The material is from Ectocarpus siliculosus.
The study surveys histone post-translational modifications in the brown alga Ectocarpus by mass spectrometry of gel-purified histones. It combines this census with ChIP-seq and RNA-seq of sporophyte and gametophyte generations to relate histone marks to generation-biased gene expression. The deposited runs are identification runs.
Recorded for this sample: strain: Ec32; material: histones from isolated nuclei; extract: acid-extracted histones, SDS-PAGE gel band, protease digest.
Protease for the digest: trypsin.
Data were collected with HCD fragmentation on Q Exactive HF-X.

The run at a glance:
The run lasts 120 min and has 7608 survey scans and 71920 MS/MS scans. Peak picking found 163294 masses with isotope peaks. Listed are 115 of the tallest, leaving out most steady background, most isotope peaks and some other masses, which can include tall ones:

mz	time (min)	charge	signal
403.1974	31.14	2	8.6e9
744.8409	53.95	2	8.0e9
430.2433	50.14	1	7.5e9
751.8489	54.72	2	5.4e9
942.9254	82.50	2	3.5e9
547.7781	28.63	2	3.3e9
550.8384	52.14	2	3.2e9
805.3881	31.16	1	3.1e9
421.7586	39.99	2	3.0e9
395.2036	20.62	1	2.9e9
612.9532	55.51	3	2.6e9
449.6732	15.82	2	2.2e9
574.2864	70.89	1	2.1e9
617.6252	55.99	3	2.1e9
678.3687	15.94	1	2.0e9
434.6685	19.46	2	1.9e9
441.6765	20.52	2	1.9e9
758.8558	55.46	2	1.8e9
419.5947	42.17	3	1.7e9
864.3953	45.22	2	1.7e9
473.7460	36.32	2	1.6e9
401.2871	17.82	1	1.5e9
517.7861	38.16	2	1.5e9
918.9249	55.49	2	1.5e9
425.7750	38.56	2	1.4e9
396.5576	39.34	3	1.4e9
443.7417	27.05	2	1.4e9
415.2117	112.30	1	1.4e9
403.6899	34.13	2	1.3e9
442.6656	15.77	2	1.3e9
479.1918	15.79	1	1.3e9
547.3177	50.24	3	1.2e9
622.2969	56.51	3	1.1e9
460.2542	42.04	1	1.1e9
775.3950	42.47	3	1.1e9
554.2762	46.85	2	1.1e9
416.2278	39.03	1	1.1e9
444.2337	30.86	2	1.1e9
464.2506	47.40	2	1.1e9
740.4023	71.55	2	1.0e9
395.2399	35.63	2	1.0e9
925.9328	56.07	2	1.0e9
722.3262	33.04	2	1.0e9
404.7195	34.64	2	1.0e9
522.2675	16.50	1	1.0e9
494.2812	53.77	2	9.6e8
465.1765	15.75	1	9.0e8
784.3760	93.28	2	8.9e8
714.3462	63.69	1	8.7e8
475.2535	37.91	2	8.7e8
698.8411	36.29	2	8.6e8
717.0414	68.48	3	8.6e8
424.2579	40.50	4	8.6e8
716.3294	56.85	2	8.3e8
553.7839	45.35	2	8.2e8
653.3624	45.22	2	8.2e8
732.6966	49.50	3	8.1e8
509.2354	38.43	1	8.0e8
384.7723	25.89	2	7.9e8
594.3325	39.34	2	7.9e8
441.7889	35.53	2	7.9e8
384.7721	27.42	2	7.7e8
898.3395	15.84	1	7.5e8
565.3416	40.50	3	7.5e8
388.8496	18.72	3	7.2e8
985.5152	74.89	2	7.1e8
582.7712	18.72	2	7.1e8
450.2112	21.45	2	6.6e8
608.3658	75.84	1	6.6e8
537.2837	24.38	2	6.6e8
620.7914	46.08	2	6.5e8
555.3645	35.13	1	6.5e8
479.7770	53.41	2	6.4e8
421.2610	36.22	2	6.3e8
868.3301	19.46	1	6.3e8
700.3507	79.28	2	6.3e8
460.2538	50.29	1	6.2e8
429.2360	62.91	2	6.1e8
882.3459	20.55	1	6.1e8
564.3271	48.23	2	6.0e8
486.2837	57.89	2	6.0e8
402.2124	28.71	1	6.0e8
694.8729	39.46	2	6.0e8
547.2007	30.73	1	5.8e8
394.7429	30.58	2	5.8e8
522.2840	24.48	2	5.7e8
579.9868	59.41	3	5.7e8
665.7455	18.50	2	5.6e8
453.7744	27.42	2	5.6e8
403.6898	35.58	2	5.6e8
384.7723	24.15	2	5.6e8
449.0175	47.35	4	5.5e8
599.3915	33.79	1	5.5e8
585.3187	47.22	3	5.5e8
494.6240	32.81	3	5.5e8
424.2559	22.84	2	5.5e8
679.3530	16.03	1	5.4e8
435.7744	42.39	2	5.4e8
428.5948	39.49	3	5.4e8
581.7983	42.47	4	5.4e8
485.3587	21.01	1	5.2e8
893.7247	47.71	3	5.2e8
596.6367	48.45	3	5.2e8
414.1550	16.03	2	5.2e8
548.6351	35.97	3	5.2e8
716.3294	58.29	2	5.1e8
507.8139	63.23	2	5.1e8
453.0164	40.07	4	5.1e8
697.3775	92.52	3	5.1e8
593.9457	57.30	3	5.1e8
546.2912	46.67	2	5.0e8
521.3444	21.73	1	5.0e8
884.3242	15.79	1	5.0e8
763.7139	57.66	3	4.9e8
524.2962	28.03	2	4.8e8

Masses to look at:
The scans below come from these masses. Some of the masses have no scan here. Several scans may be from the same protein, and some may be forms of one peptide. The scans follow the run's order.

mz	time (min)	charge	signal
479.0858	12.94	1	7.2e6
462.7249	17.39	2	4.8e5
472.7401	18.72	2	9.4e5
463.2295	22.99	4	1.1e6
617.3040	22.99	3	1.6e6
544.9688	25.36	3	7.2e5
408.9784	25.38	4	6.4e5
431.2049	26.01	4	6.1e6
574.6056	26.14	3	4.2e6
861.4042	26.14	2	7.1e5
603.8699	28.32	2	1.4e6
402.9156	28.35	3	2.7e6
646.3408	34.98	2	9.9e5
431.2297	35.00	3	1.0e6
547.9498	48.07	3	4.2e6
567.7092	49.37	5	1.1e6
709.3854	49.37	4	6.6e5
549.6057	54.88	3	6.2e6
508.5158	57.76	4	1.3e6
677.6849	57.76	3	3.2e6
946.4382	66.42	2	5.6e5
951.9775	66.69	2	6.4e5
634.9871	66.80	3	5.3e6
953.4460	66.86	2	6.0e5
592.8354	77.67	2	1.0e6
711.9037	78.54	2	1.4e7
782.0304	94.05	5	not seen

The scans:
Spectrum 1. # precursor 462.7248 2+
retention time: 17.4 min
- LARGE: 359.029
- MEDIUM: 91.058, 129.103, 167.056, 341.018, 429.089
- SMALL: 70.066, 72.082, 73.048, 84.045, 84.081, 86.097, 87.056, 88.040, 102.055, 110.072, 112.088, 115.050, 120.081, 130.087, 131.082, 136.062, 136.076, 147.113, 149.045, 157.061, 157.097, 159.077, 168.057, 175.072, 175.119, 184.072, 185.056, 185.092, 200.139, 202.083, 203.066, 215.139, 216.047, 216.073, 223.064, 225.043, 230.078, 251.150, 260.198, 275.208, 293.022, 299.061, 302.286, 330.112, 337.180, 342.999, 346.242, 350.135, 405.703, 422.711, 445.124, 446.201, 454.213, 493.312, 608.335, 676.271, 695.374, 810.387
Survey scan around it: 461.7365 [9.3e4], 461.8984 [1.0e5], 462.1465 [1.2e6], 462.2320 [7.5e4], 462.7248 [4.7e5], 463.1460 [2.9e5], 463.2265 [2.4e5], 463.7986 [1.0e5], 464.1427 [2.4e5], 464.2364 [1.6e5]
Ions assigned: 129.103 (y1-H2O), 87.056 (a1), 84.081 (imm K-NH3), 147.113 (y1), 202.083 (a2), 230.078 (b2), 695.374 (y6), 88.040 (imm D), 120.081 (imm F), 405.703 (y7++), 130.087 (y1-NH3), 493.312 (y4), 275.208 (y2), 454.213 (parent-NH3++), 346.242 (y3), 608.335 (y5), 810.387 (y7)
Best candidate: NDSDFAKK
Assignment confidence: 90%
Source protein: Phosphoglycerate kinase (PGK, D8LEV5)

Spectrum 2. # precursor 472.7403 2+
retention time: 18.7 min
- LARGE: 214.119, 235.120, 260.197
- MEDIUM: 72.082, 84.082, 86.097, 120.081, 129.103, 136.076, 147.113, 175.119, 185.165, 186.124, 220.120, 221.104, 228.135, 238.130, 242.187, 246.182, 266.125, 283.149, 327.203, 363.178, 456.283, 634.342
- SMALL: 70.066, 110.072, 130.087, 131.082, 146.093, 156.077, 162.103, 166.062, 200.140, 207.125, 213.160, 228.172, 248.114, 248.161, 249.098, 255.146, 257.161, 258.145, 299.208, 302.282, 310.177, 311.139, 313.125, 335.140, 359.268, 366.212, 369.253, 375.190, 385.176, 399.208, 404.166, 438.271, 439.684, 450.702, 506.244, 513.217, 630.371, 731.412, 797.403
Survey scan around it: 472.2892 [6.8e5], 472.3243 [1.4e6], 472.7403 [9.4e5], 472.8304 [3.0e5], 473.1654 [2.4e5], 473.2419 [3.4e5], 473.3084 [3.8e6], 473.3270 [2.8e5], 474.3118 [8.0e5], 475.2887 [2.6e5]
Ions assigned: 136.076 (imm Y), 283.149 (a2), 129.103 (y1-H2O), 120.081 (imm F), 147.113 (y1), 634.342 (y5), 84.082 (imm K-NH3), 248.161 (y2), 130.087 (y1-NH3), 506.244 (y4), 797.403 (y6), 399.208 (y6++), 311.139 (b2)
Best candidate: FYKEETK
Assignment confidence: 99%
Source protein: Phosphoglycerate kinase (PGK, D8LEV5)

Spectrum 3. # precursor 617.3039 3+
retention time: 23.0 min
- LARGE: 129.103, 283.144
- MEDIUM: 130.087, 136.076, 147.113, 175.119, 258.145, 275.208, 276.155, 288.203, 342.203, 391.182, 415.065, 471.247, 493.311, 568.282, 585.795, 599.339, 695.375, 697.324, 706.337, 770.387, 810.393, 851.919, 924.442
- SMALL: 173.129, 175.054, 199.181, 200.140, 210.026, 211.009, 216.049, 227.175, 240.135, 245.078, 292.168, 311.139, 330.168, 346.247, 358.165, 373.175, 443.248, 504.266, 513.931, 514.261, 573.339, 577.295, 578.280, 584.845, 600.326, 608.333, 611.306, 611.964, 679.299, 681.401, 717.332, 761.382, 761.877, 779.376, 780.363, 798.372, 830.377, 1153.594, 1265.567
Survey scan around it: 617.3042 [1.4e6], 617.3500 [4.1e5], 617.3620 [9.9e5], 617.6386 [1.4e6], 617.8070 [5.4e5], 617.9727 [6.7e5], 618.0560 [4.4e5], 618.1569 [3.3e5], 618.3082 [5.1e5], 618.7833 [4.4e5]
Against scan 2, the neutral mass is about 905.42 Da heavier. Shared peaks include that scan's b2 and y1. Moved by the same mass, divided by the ion's charge: that scan's y2 to 1153.594 (y10 here), y6++ to 851.919 (y14++ here).
Ions assigned: 129.103 (y1-H2O), 283.144 (a2), 770.387 (y13++), 136.076 (imm Y), 147.113 (y1), 258.145 (int. KE), 924.442 (y8), 851.919 (y14++), 697.324 (b5), 706.337 (y12++), 130.087 (y1-NH3), 493.311 (y4), 695.375 (y6), 810.393 (y7), 568.282 (b4), 275.208 (y2), 761.877 (y13-NH3++), 240.135 (int. KE-H2O), 200.140 (int. AK), 761.382 (y13-H2O++), 311.139 (b2), 679.299 (b11++), 577.295 (y10++), 611.306 (parent-H2O+++), 608.333 (y5), 292.168 (int. YK), 514.261 (y13+++ 13C), 578.280 (b9++), 346.247 (y3), 513.931 (y13+++), 798.372 (b6), 780.363 (b6-H2O), 1153.594 (y10)
Best candidate: FYKEETKNDSDFAKK
Assignment confidence: 99%
Source protein: Phosphoglycerate kinase (PGK, D8LEV5)

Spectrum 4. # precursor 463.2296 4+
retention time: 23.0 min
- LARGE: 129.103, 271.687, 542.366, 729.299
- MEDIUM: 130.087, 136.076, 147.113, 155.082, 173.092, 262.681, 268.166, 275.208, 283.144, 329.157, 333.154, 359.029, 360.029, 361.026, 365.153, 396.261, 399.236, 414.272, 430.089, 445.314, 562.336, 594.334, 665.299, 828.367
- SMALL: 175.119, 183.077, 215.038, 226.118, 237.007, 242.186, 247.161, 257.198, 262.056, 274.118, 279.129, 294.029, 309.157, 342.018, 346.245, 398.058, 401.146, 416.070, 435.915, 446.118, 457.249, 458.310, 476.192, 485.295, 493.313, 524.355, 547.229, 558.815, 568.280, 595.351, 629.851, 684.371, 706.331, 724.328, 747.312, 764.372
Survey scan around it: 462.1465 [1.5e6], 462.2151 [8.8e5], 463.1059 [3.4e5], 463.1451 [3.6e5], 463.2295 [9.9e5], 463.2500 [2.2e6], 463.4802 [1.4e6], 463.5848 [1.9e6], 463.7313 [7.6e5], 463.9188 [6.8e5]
Same neutral mass as scan 3, in a different charge state and at about the same time. Shared peaks include scan 3's b4, y1, y2, y3, y4 and y12++.
Ions assigned: 129.103 (y1-H2O), 147.113 (y1), 136.076 (imm Y), 275.208 (y2), 283.144 (a2), 130.087 (y1-NH3), 346.245 (y3), 568.280 (b4), 493.313 (y4), 706.331 (y12++), 247.161 (y4++), 257.198 (y2-H2O)
Best candidate: FYKEETKNDSDFAKK
Assignment confidence: 90%
Source protein: Phosphoglycerate kinase (PGK, D8LEV5)

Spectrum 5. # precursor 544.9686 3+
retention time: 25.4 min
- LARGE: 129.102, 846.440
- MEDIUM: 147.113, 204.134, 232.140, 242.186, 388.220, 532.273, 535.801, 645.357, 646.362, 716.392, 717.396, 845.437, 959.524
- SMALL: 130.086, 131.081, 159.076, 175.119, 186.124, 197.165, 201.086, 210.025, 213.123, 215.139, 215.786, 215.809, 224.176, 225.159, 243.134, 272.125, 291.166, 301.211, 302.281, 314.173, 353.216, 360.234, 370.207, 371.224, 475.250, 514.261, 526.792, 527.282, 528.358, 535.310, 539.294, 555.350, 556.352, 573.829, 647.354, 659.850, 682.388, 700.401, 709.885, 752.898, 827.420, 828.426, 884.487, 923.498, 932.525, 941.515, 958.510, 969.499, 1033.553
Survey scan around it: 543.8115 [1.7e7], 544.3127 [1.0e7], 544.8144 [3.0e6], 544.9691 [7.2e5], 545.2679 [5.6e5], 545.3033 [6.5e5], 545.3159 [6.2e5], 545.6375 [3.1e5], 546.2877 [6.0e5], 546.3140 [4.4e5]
Ions assigned: 175.119 (y1), 752.898 (y14++), 659.850 (y12++), 301.211 (y5++), 539.294 (parent-NH3+++), 360.234 (y3), 932.525 (y8), 573.829 (y10++), 1033.553 (y9)
Best candidate: KSVGDLTSEDLKGKR
Assignment confidence: 90%
Source protein: Phosphoglycerate kinase (PGK, D8LEV5)
Looks chimeric with: KLEALGSPSGK (2+), giving 147.113 (y1), 204.134 (y2), 242.186 (b2), 291.166 (y3), 388.220 (y4), 475.250 (y5), 532.273 (y6), 555.350 (b5), 645.357 (y7), 716.392 (y8), 845.437 (y9)

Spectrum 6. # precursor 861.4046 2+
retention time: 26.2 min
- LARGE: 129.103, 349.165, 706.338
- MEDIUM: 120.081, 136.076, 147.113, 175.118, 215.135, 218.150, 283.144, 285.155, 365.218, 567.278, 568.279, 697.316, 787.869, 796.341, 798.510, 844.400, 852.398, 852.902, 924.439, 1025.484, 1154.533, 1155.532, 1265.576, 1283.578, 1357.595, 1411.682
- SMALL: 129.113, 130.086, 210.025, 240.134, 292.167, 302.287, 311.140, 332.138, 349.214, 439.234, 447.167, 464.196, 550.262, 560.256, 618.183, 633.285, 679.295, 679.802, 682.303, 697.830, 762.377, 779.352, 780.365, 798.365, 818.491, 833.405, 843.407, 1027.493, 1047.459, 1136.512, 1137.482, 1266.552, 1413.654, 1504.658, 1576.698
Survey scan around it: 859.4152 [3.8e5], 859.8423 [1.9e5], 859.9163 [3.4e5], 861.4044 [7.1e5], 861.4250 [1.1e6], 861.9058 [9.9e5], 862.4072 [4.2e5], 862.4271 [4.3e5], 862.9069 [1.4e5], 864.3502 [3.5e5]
Against scan 4, the neutral mass is about 128.09 Da lighter. Recurring here: scan 4's b4 and y1. Moved by the same mass: that scan's y3 to 218.150 (y2 here), y4 to 365.218 (y3 here).
Ions assigned: 129.103 (y1-H2O), 706.338 (y12++), 283.144 (a2), 1283.578 (y11), 568.279 (b4), 365.218 (y3), 147.113 (y1), 1155.532 (b9), 218.150 (y2), 1154.533 (y10), 787.869 (y13++), 136.076 (imm Y), 120.081 (imm F), 1025.484 (y9), 852.902 (parent-NH3++), 924.439 (y8), 796.341 (y7), 567.278 (y5), 697.316 (b5), 852.398 (parent-H2O++), 1265.576 (y11-H2O), 1411.682 (y12), 1357.595 (b11), 311.140 (b2), 130.086 (y1-NH3), 1266.552 (y11-NH3), 798.365 (b6), 292.167 (int. YK), 439.234 (b3), 679.802 (b11++ 13C), 550.262 (b4-H2O), 779.352 (b13-H2O++), 1504.658 (b12), 697.830 (y12-NH3++), 679.295 (b11++), 633.285 (y11-H2O++), 1136.512 (y10-H2O), 780.365 (b6-H2O), 682.303 (y6)
Best candidate: FYKEETKNDSDFAK
Assignment confidence: 99%
Source protein: Phosphoglycerate kinase (PGK, D8LEV5)

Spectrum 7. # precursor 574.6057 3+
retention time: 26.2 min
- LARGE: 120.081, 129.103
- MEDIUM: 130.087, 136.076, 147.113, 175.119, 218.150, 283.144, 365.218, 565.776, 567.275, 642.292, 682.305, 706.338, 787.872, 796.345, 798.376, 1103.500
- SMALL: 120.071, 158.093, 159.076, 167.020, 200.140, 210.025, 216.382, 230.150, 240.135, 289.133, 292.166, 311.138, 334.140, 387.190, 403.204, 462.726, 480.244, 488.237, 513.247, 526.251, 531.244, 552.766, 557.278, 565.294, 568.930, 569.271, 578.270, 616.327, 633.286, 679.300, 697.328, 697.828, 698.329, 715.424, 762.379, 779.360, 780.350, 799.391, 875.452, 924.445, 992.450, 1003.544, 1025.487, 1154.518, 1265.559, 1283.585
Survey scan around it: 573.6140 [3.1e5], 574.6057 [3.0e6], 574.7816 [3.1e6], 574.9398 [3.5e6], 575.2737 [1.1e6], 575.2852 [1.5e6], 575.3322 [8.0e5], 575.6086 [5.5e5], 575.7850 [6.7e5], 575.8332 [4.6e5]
The same neutral mass as scan 6, in a different charge state and at about the same time. Recurring here: that scan's y6, y7, y8, y9, y10, y11, y12++ and y13++.
Ions assigned: 120.081 (imm F), 129.103 (y1-H2O), 283.144 (a2), 706.338 (y12++), 136.076 (imm Y), 147.113 (y1), 796.345 (y7), 787.872 (y13++), 365.218 (y3), 130.087 (y1-NH3), 642.292 (y11++), 682.305 (y6), 218.150 (y2), 567.275 (y5), 798.376 (b6), 513.247 (y9++), 633.286 (y11-H2O++), 698.329 (y12-NH3++ 13C), 311.138 (b2), 779.360 (b13-H2O++), 679.300 (b11++), 697.828 (y12-NH3++), 697.328 (b5), 780.350 (b6-H2O), 569.271 (b9-H2O++), 292.166 (int. YK), 578.270 (b9++), 462.726 (y8++), 230.150 (int. TK), 568.930 (parent-NH3+++), 334.140 (int. DFA), 924.445 (y8), 1283.585 (y11), 1265.559 (y11-H2O), 200.140 (y2-H2O), 1025.487 (y9), 1154.518 (y10), 387.190 (int. KEE), 480.244 (y4), 488.237 (int. KEET)
Best candidate: FYKEETKNDSDFAK
Assignment confidence: 99%
Source protein: Phosphoglycerate kinase (PGK, D8LEV5)

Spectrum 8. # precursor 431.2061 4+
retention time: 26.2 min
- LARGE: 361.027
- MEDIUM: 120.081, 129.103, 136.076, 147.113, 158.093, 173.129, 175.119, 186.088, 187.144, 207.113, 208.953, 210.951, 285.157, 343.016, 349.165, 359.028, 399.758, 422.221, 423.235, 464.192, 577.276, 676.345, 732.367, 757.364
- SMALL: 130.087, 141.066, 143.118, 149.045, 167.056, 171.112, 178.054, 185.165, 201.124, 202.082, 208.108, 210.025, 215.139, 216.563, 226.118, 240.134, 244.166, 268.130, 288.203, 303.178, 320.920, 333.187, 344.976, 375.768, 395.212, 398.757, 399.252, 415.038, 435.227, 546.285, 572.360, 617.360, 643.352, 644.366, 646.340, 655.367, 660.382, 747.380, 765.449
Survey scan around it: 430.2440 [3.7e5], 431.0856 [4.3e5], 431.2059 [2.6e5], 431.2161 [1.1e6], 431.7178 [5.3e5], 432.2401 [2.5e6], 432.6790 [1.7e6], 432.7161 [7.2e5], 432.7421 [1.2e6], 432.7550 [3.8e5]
Ions assigned: 349.165 (b5++), 129.103 (y1-H2O), 136.076 (imm Y), 120.081 (imm F), 147.113 (y1), 130.087 (y1-NH3), 201.124 (y2-NH3)
Best candidate: FYKEETKNDSDFAK
Assignment confidence: 60%
Source protein: Phosphoglycerate kinase (PGK, D8LEV5), if the peptide is right

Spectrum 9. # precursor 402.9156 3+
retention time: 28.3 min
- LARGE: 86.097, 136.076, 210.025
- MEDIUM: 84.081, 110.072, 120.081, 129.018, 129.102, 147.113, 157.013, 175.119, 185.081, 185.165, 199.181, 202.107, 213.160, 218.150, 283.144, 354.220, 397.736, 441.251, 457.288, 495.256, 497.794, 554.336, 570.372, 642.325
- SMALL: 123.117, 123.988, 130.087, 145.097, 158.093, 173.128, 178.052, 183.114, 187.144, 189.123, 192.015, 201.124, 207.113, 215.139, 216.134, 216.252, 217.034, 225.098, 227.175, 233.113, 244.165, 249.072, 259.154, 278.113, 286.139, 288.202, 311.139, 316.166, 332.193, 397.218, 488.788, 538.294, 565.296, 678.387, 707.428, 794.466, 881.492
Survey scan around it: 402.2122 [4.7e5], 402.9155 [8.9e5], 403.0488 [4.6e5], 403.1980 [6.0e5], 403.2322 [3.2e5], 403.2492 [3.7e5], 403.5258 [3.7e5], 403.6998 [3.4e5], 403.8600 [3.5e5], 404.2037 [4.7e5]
Ions assigned: 86.097 (imm L/I), 185.165 (a2), 497.794 (y9++), 129.102 (y1-H2O), 441.251 (y8++), 554.336 (y10++), 354.220 (y6++), 457.288 (y4), 570.372 (y5), 213.160 (b2), 397.736 (y7++), 84.081 (imm K-NH3), 110.072 (imm H), 147.113 (y1), 881.492 (y8), 130.087 (y1-NH3), 488.788 (y9-H2O++), 794.466 (y7), 244.165 (y2), 707.428 (y6)
Best candidate: VLLSSHLGRPK
Assignment confidence: 99%
Source protein: Phosphoglycerate kinase (PGK, D8LEV5)

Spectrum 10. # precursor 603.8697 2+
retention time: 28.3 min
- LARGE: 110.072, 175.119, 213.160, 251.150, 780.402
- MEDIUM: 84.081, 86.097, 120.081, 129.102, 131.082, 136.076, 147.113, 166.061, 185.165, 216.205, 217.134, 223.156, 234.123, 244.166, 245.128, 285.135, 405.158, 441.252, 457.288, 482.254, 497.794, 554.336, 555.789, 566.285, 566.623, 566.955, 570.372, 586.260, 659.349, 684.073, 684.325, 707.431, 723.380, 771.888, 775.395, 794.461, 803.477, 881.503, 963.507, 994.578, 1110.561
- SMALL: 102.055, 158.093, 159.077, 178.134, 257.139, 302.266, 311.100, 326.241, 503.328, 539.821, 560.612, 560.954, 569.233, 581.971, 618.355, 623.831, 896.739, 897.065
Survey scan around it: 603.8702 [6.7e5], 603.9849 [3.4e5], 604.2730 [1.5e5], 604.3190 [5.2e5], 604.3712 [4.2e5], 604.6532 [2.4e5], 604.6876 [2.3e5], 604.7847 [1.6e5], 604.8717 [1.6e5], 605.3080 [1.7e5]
The same neutral mass as scan 9, in a different charge state and at about the same time. The peaks in common include scan 9's y4, y5, y6, y7, y8, y8++, y9++ and y10++.
Ions assigned: 110.072 (imm H), 213.160 (b2), 185.165 (a2), 129.102 (y1-H2O), 881.503 (y8), 497.794 (y9++), 86.097 (imm L/I), 994.578 (y9), 457.288 (y4), 554.336 (y10++), 84.081 (imm K-NH3), 441.252 (y8++), 570.372 (y5), 147.113 (y1), 707.431 (y6), 794.461 (y7), 244.166 (y2), 326.241 (b3)
Best candidate: VLLSSHLGRPK
Assignment confidence: 99%
Source protein: Phosphoglycerate kinase (PGK, D8LEV5)

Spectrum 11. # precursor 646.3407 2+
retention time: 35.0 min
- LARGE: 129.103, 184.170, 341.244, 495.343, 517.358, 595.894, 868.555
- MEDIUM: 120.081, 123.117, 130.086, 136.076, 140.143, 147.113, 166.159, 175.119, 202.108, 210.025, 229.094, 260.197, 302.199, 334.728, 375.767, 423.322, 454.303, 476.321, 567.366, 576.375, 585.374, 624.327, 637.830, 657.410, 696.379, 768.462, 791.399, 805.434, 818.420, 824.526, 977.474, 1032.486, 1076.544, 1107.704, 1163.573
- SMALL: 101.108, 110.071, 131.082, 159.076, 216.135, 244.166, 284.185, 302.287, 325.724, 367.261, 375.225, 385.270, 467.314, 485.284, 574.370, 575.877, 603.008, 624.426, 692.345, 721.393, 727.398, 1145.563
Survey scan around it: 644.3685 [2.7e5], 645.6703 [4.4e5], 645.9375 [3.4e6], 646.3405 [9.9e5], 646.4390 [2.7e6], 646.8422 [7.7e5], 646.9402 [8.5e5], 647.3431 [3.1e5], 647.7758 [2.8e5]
Ions assigned: 129.103 (y1-H2O), 147.113 (y1), 260.197 (y2), 1032.486 (b10), 1163.573 (y11), 977.474 (y9), 130.086 (y1-NH3), 1076.544 (y10), 637.830 (parent-NH3++), 805.434 (y7), 692.345 (y6), 101.108 (a1), 1145.563 (b11), 216.135 (b2), 375.225 (y3)
Best candidate: KSVGDLTSEDLK
Assignment confidence: 99%
Source protein: Phosphoglycerate kinase (PGK, D8LEV5)

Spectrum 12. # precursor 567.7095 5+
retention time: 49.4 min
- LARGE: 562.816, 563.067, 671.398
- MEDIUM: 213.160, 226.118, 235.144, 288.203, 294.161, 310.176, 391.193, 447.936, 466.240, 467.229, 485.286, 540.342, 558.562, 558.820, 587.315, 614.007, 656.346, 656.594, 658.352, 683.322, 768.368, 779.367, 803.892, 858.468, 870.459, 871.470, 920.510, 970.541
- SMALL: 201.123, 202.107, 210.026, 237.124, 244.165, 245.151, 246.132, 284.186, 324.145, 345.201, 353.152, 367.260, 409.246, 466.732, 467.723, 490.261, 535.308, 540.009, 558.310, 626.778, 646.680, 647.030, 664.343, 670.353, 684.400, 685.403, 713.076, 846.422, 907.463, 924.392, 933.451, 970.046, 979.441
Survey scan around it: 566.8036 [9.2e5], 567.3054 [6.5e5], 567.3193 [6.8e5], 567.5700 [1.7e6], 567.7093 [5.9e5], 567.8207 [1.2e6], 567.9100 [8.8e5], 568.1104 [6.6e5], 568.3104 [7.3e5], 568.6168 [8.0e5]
Ions assigned: 587.315 (y5), 294.161 (y5++), 658.352 (y6), 213.160 (b2), 391.193 (y3), 858.468 (y8), 558.310 (y10-H2O++), 490.261 (y4), 237.124 (y4-NH3++)
Best candidate: VLLSSHLGRPKDGPEDKFSLAPVSER
Assignment confidence: 60%
Source protein: Phosphoglycerate kinase (PGK, D8LEV5), if the peptide is right

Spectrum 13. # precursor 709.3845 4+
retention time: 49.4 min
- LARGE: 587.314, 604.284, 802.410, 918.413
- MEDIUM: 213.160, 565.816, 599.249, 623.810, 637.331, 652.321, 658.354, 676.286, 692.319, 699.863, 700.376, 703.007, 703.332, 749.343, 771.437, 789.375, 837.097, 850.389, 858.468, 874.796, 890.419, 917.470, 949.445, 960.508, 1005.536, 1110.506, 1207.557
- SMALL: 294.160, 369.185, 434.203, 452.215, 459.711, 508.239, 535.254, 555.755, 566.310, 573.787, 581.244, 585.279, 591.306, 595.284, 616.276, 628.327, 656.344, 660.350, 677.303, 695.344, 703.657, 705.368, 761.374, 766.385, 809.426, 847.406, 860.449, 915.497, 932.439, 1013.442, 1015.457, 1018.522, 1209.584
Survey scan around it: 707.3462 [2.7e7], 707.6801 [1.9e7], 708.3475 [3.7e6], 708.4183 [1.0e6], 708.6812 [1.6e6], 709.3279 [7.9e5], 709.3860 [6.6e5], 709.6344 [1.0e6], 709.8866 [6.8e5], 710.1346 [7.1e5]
Ions assigned: 587.314 (y5), 874.796 (y24+++), 858.468 (y8), 658.354 (y6), 213.160 (b2), 837.097 (y23+++), 1005.536 (y9), 771.437 (y7), 766.385 (y14++), 915.497 (b17++), 656.344 (y24++++), 294.160 (y5++)
Best candidate: VLLSSHLGRPKDGPEDKFSLAPVSER
Assignment confidence: 90%
Source protein: Phosphoglycerate kinase (PGK, D8LEV5)

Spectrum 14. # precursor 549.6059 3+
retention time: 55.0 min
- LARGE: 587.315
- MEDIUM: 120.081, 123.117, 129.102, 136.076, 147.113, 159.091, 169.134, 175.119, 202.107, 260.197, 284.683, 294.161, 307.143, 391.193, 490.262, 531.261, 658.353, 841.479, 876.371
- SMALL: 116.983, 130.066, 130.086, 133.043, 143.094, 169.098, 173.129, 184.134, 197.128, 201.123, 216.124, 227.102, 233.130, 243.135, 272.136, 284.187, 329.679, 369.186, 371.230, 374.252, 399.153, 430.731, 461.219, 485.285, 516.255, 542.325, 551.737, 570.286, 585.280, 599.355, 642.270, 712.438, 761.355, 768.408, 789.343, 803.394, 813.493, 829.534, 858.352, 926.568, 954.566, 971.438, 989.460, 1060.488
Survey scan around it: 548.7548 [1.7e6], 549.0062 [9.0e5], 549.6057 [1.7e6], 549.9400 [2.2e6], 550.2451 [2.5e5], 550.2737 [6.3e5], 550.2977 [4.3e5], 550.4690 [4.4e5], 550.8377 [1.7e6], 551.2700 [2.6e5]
Compared with scan 13, this peptide measures about 1187.71 Da lighter. Recurring here: scan 13's y5, y5++ and y6.
Ions assigned: 587.315 (y5), 294.161 (y5++), 120.081 (imm F), 391.193 (y3), 175.119 (y1), 490.262 (y4), 876.371 (b8), 658.353 (y6), 169.134 (int. PV-CO), 858.352 (b8-H2O), 989.460 (b9), 197.128 (int. PV), 789.343 (b7), 173.129 (int. SL-CO), 570.286 (y5-NH3), 227.102 (int. PE), 201.123 (int. SL), 971.438 (b9-H2O), 1060.488 (b10), 399.153 (b4), 329.679 (y6++), 642.270 (b6), 169.098 (int. AP)
Best candidate: DGPEDKFSLAPVSER
Assignment confidence: 99%
Source protein: Phosphoglycerate kinase (PGK, D8LEV5)

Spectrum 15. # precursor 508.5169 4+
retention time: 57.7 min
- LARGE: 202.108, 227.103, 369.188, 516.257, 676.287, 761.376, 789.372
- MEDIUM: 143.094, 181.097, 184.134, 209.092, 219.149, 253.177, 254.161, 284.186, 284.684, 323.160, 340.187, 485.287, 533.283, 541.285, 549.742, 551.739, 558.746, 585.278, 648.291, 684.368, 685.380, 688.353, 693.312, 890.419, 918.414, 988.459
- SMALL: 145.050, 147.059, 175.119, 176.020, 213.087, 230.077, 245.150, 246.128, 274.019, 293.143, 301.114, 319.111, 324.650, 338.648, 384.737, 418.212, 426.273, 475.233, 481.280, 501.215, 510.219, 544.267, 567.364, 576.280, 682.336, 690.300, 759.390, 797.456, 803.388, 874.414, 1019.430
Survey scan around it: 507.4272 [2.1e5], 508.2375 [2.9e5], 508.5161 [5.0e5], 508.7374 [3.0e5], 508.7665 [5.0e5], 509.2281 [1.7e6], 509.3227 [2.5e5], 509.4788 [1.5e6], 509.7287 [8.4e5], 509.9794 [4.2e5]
Ions assigned: 541.285 (y5), 684.368 (b7), 688.353 (y6), 181.097 (y5+++), 988.459 (y9), 759.390 (y7), 175.119 (y1), 874.414 (y8), 797.456 (b8), 481.280 (b5-NH3), 544.267 (y10++)
Best candidate: KLAANADLFVNDAFGTAHR
Assignment confidence: 90%
Source protein: Phosphoglycerate kinase (PGK, D8LEV5)

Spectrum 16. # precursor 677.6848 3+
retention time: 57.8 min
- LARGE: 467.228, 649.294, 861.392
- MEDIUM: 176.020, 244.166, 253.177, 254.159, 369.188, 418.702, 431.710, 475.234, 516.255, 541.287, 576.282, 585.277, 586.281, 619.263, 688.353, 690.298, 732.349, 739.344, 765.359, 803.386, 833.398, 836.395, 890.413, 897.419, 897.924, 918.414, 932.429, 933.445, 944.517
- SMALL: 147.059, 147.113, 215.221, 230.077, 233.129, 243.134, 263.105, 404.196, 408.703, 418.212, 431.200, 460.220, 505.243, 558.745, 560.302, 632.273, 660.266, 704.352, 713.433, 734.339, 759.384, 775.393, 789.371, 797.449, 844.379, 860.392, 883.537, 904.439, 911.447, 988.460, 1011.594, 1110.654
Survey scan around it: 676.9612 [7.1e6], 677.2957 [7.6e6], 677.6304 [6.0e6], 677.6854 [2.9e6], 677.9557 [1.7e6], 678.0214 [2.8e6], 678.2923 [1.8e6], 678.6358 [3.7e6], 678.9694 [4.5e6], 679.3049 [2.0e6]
The same neutral mass as scan 15, in a different charge state and at about the same time. Recurring here: that scan's b8, y5, y6, y7 and y9.
Ions assigned: 541.287 (y5), 688.353 (y6), 944.517 (b9), 797.449 (b8), 759.384 (y7), 988.460 (y9)
Best candidate: KLAANADLFVNDAFGTAHR
Assignment confidence: 90%
Source protein: Phosphoglycerate kinase (PGK, D8LEV5)

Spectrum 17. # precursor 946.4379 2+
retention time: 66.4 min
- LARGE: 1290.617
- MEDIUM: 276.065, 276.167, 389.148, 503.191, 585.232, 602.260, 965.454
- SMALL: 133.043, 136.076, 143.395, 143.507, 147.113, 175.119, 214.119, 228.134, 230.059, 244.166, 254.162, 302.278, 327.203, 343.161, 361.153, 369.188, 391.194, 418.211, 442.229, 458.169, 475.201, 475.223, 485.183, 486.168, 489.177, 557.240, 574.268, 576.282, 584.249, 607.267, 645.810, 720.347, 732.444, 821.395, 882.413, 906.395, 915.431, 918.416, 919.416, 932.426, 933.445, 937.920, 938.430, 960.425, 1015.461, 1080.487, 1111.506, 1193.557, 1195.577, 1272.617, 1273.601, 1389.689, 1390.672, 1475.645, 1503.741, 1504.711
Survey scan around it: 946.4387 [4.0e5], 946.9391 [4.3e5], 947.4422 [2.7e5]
Ions assigned: 1290.617 (y12), 503.191 (b4), 602.260 (b5), 276.065 (b2), 276.167 (y2), 389.148 (b3), 965.454 (y9), 585.232 (b5-NH3), 1080.487 (y10), 228.134 (int. LN), 574.268 (a5), 1389.689 (y13), 391.194 (y3), 645.810 (y12++), 1272.617 (y12-H2O), 1193.557 (y11), 1503.741 (y14), 175.119 (y1), 442.229 (int. DLNV), 1273.601 (y12-NH3), 607.267 (y5), 133.043 (a1), 938.430 (parent-NH3++ 13C), 343.161 (int. DLN), 821.395 (y7), 486.168 (b4-NH3), 485.183 (b4-H2O), 361.153 (a3), 475.201 (a4), 327.203 (int. LNV), 720.347 (y6), 584.249 (b5-H2O), 214.119 (int. NV), 937.920 (parent-NH3++)
Best candidate: C(cam)DLNVPLDGSTITDDTR
Assignment confidence: 99%
Source protein: Phosphoglycerate kinase (PGK, D8LEV5)

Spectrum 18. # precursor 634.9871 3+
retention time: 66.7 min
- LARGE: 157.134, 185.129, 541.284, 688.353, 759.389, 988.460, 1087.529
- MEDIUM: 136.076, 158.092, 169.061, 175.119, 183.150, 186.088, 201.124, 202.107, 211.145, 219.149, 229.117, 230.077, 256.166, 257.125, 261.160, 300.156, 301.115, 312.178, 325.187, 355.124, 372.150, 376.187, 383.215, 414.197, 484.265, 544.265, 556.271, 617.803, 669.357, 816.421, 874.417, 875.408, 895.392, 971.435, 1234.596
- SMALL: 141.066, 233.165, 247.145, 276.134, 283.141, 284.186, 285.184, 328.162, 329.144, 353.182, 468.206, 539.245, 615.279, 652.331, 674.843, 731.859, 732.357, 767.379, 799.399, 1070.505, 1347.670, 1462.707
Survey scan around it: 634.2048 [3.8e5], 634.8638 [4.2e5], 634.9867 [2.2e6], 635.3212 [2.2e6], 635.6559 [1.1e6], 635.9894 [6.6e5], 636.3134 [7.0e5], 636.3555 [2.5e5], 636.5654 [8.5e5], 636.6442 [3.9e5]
Compared with scan 16, the neutral mass is about 128.09 Da lighter. Recurring here: scan 16's y5, y6, y7 and y9. Moved by the same mass: scan 16's b8 to 669.357 (b7 here), b9 to 816.421 (b8 here).
Ions assigned: 988.460 (y9), 541.284 (y5), 185.129 (b2), 688.353 (y6), 157.134 (a2), 1087.529 (y10), 759.389 (y7), 186.088 (int. AN), 1234.596 (y11), 874.417 (y8), 175.119 (y1), 301.115 (int. NAD), 257.125 (int. AAN), 383.215 (y3), 372.150 (int. ANAD), 219.149 (int. FV-CO), 312.178 (y2), 376.187 (int. DLF), 484.265 (y4), 617.803 (y11++), 256.166 (b3), 230.077 (int. ND), 300.156 (int. ADL), 556.271 (b6), 201.124 (int. DL-CO), 816.421 (b8), 229.117 (int. DL), 669.357 (b7), 971.435 (y9-NH3), 544.265 (y10++), 261.160 (int. LF), 158.092 (y1-NH3), 414.197 (int. NADL), 799.399 (b8-NH3), 329.144 (int. VND), 276.134 (int. AFG), 1070.505 (y10-NH3), 539.245 (b6-NH3), 1347.670 (y12), 652.331 (b7-NH3), 247.145 (int. FV), 732.357 (y13++ 13C), 1462.707 (y13), 328.162 (int. AANA), 353.182 (b4-NH3), 767.379 (y14++), 731.859 (y13++), 233.165 (int. LF-CO)
Best candidate: LAANADLFVNDAFGTAHR
Assignment confidence: 99%
Source protein: Phosphoglycerate kinase (PGK, D8LEV5)

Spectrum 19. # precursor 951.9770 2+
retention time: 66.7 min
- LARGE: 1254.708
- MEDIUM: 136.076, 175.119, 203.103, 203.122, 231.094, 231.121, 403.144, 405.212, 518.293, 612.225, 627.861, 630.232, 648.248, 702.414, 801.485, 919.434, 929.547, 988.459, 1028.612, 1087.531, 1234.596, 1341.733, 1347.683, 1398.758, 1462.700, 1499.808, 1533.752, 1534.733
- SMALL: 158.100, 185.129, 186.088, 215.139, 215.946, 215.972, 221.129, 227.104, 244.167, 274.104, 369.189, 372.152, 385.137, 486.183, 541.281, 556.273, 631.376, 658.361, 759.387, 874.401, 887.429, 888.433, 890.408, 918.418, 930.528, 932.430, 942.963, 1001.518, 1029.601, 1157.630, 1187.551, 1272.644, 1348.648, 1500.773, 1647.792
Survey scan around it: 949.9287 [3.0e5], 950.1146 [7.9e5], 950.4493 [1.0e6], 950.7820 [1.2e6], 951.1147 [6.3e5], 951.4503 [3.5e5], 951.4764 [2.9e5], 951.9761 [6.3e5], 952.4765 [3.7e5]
Same neutral mass as scan 18, in a different charge state and at about the same time. Shared peaks include that scan's y5, y7, y8, y9, y10, y11, y12 and y13.
Ions assigned: 1234.596 (y11), 1087.531 (y10), 175.119 (y1), 988.459 (y9), 1462.700 (y13), 1533.752 (y14), 1347.683 (y12), 759.387 (y7), 541.281 (y5), 185.129 (b2), 1647.792 (y15), 372.152 (int. ANAD), 942.963 (parent-H2O++), 874.401 (y8), 556.273 (b6)
Best candidate: LAANADLFVNDAFGTAHR
Assignment confidence: 99%
Source protein: Phosphoglycerate kinase (PGK, D8LEV5)

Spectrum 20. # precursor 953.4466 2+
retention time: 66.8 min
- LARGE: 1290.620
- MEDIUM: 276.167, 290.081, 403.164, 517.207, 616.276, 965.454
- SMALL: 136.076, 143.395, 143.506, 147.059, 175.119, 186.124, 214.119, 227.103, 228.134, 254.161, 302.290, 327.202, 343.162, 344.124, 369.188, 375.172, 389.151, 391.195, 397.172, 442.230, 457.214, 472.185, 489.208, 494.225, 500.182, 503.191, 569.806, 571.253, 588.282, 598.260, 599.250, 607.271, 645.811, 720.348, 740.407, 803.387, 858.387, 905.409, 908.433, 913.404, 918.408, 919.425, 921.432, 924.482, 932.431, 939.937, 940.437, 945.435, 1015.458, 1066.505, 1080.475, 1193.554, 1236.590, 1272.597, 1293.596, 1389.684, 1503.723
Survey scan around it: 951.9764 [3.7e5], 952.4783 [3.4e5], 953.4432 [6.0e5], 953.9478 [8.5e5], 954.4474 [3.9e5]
Against scan 17, the neutral mass is about 14.02 Da heavier. Shared peaks include that scan's y6, y9, y10, y11, y12, y12++, y13 and y14. Shifted by that mass: that scan's b2 to 290.081, b3 to 403.164, b4 to 517.207, b5 to 616.276.
Ions assigned: 1290.620 (y12), 616.276 (b5), 517.207 (b4), 290.081 (b2), 276.167 (y2), 965.454 (y9), 403.164 (b3), 147.059 (a1), 1389.684 (y13), 1080.475 (y10), 588.282 (y11-H2O++), 175.119 (y1), 599.250 (b5-NH3), 607.271 (y5), 1503.723 (y14), 228.134 (int. LN), 442.230 (int. DLNV), 1272.597 (y12-H2O), 1193.554 (y11), 391.195 (y3), 343.162 (int. DLN), 645.811 (y12++), 500.182 (b4-NH3), 327.202 (int. LNV), 720.348 (y6), 214.119 (int. NV), 375.172 (a3), 598.260 (b5-H2O), 803.387 (y7-H2O), 908.433 (y8), 186.124 (int. NV-CO)
Best candidate: C(pam)DLNVPLDGSTITDDTR
Assignment confidence: 75%
Source protein: Phosphoglycerate kinase (PGK, D8LEV5), if the peptide is right

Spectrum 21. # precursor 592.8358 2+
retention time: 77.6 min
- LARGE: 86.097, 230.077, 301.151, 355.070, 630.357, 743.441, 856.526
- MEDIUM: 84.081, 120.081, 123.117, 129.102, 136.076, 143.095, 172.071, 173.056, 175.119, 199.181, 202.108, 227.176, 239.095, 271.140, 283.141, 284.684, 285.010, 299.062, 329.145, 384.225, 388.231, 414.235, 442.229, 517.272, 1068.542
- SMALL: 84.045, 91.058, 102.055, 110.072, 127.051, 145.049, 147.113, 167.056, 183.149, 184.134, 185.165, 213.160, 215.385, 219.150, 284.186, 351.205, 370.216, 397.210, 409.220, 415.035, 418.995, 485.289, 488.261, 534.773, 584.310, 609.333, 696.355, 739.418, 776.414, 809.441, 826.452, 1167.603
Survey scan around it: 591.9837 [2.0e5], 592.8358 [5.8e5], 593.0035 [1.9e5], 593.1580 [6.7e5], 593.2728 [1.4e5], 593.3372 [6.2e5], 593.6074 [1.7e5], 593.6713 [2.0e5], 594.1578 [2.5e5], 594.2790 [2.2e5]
Ions assigned: 86.097 (imm L/I), 856.526 (y7), 743.441 (y6), 630.357 (y5), 230.077 (b3), 301.151 (a4), 329.145 (b4), 517.272 (y4), 175.119 (y1), 414.235 (a5), 442.229 (b5), 388.231 (y3), 173.056 (b2), 84.045 (imm E-H2O), 102.055 (imm E)
Best candidate: N(deam)GGVLLLENVR
Assignment confidence: 98%
Source protein: Phosphoglycerate kinase (PGK, D8LEV5)

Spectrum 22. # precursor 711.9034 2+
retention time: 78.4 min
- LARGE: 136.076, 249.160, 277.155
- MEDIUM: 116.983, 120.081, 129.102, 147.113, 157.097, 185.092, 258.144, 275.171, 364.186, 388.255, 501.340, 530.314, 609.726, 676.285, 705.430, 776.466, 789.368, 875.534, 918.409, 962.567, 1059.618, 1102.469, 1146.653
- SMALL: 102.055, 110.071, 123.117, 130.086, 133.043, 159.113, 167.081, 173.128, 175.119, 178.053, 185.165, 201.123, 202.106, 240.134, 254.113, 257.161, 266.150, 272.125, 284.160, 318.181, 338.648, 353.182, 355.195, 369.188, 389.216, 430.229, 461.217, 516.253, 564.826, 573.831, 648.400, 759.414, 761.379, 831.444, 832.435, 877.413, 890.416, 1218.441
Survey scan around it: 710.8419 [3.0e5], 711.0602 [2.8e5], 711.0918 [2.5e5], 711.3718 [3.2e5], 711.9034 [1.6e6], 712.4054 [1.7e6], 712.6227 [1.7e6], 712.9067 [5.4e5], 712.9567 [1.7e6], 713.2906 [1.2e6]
Ions assigned: 249.160 (a2), 136.076 (imm Y), 277.155 (b2), 776.466 (y7), 1059.618 (y10), 530.314 (y10++), 705.430 (y6), 1146.653 (y11), 185.092 (int. SP), 129.102 (y1-H2O), 364.186 (b3), 962.567 (y9), 120.081 (imm F), 157.097 (int. SP-CO), 147.113 (y1), 875.534 (y8), 275.171 (y2), 258.144 (y2-NH3), 388.255 (y3), 501.340 (y4), 254.113 (int. SPS-H2O), 201.123 (int. LS), 266.150 (int. PSV-H2O), 272.125 (int. SPS), 564.826 (y11-H2O++), 284.160 (int. PSV), 130.086 (y1-NH3), 167.081 (int. SP-H2O), 573.831 (y11++), 173.128 (int. LS-CO), 257.161 (y2-H2O), 355.195 (int. PSVA), 318.181 (int. GFL), 389.216 (int. AGFL)
Best candidate: YLSPSVAGFLLQK
Assignment confidence: 99%
Source protein: Phosphoglycerate kinase (PGK, D8LEV5)

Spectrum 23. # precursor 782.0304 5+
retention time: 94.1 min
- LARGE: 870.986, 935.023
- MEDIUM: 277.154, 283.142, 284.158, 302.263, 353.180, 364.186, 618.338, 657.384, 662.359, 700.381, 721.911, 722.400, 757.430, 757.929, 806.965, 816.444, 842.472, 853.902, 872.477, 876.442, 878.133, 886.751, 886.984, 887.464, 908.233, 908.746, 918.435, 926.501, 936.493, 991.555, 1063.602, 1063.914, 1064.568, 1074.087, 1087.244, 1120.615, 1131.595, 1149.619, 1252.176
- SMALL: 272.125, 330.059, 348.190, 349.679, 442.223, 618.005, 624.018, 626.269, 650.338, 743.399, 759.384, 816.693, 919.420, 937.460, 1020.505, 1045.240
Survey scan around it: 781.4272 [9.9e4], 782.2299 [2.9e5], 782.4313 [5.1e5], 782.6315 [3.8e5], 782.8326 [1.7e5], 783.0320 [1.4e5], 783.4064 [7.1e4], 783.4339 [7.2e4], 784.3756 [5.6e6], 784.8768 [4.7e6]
Ions assigned: 870.986 (y18++), 935.023 (y19++), 277.154 (b2), 806.965 (y16++), 757.929 (y15++ 13C), 757.430 (y15++), 364.186 (b3), 872.477 (b16-H2O++), 842.472 (y17++), 657.384 (y13++), 991.555 (y20++), 926.501 (y19-NH3++), 1064.568 (y21-NH3++), 1087.244 (y31+++), 721.911 (y14++), 1063.602 (y30+++), 284.158 (int. PSV), 272.125 (int. SPS), 348.190 (y4)
Best candidate: YLSPSVAGFLLQKELDYLQGAVAEPKRPFAAVVGGSK
Assignment confidence: 90%
Source protein: Phosphoglycerate kinase (PGK, D8LEV5)

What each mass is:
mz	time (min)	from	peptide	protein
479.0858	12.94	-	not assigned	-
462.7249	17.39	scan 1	NDSDFAKK	PGK
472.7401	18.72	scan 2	FYKEETK	PGK
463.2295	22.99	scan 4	FYKEETKNDSDFAKK	PGK
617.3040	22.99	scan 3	FYKEETKNDSDFAKK	PGK
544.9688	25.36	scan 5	KSVGDLTSEDLKGKR	PGK
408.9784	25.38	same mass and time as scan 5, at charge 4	KSVGDLTSEDLKGKR	PGK
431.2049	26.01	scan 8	FYKEETKNDSDFAK (uncertain)	PGK, if the peptide is right
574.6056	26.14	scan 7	FYKEETKNDSDFAK	PGK
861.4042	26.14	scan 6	FYKEETKNDSDFAK	PGK
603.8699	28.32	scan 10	VLLSSHLGRPK	PGK
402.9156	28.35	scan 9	VLLSSHLGRPK	PGK
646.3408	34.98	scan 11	KSVGDLTSEDLK	PGK
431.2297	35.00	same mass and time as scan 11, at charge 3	KSVGDLTSEDLK	PGK
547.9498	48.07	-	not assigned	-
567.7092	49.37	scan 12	VLLSSHLGRPKDGPEDKFSLAPVSER (uncertain)	PGK, if the peptide is right
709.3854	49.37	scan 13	VLLSSHLGRPKDGPEDKFSLAPVSER	PGK
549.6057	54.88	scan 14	DGPEDKFSLAPVSER	PGK
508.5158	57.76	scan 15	KLAANADLFVNDAFGTAHR	PGK
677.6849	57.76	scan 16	KLAANADLFVNDAFGTAHR	PGK
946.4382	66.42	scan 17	C(cam)DLNVPLDGSTITDDTR	PGK
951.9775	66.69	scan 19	LAANADLFVNDAFGTAHR	PGK
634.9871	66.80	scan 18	LAANADLFVNDAFGTAHR	PGK
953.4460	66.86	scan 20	C(pam)DLNVPLDGSTITDDTR (uncertain)	PGK, if the peptide is right
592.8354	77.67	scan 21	N(deam)GGVLLLENVR	PGK
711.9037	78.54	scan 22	YLSPSVAGFLLQK	PGK
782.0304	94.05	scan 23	YLSPSVAGFLLQKELDYLQGAVAEPKRPFAAVVGGSK	PGK

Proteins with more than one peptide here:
- Scans 1, 2, 3, 4, 5, 6, 7, 9, 10, 11, 13, 14, 15, 16, 17, 18, 19, 21, 22 and 23: 15 peptides of Phosphoglycerate kinase (PGK, D8LEV5). These scans cover residues 90-104, 109-125, 143-168, 197-240 and 251-287 of its 485 residues. Scans 8, 12 and 20 may belong here too.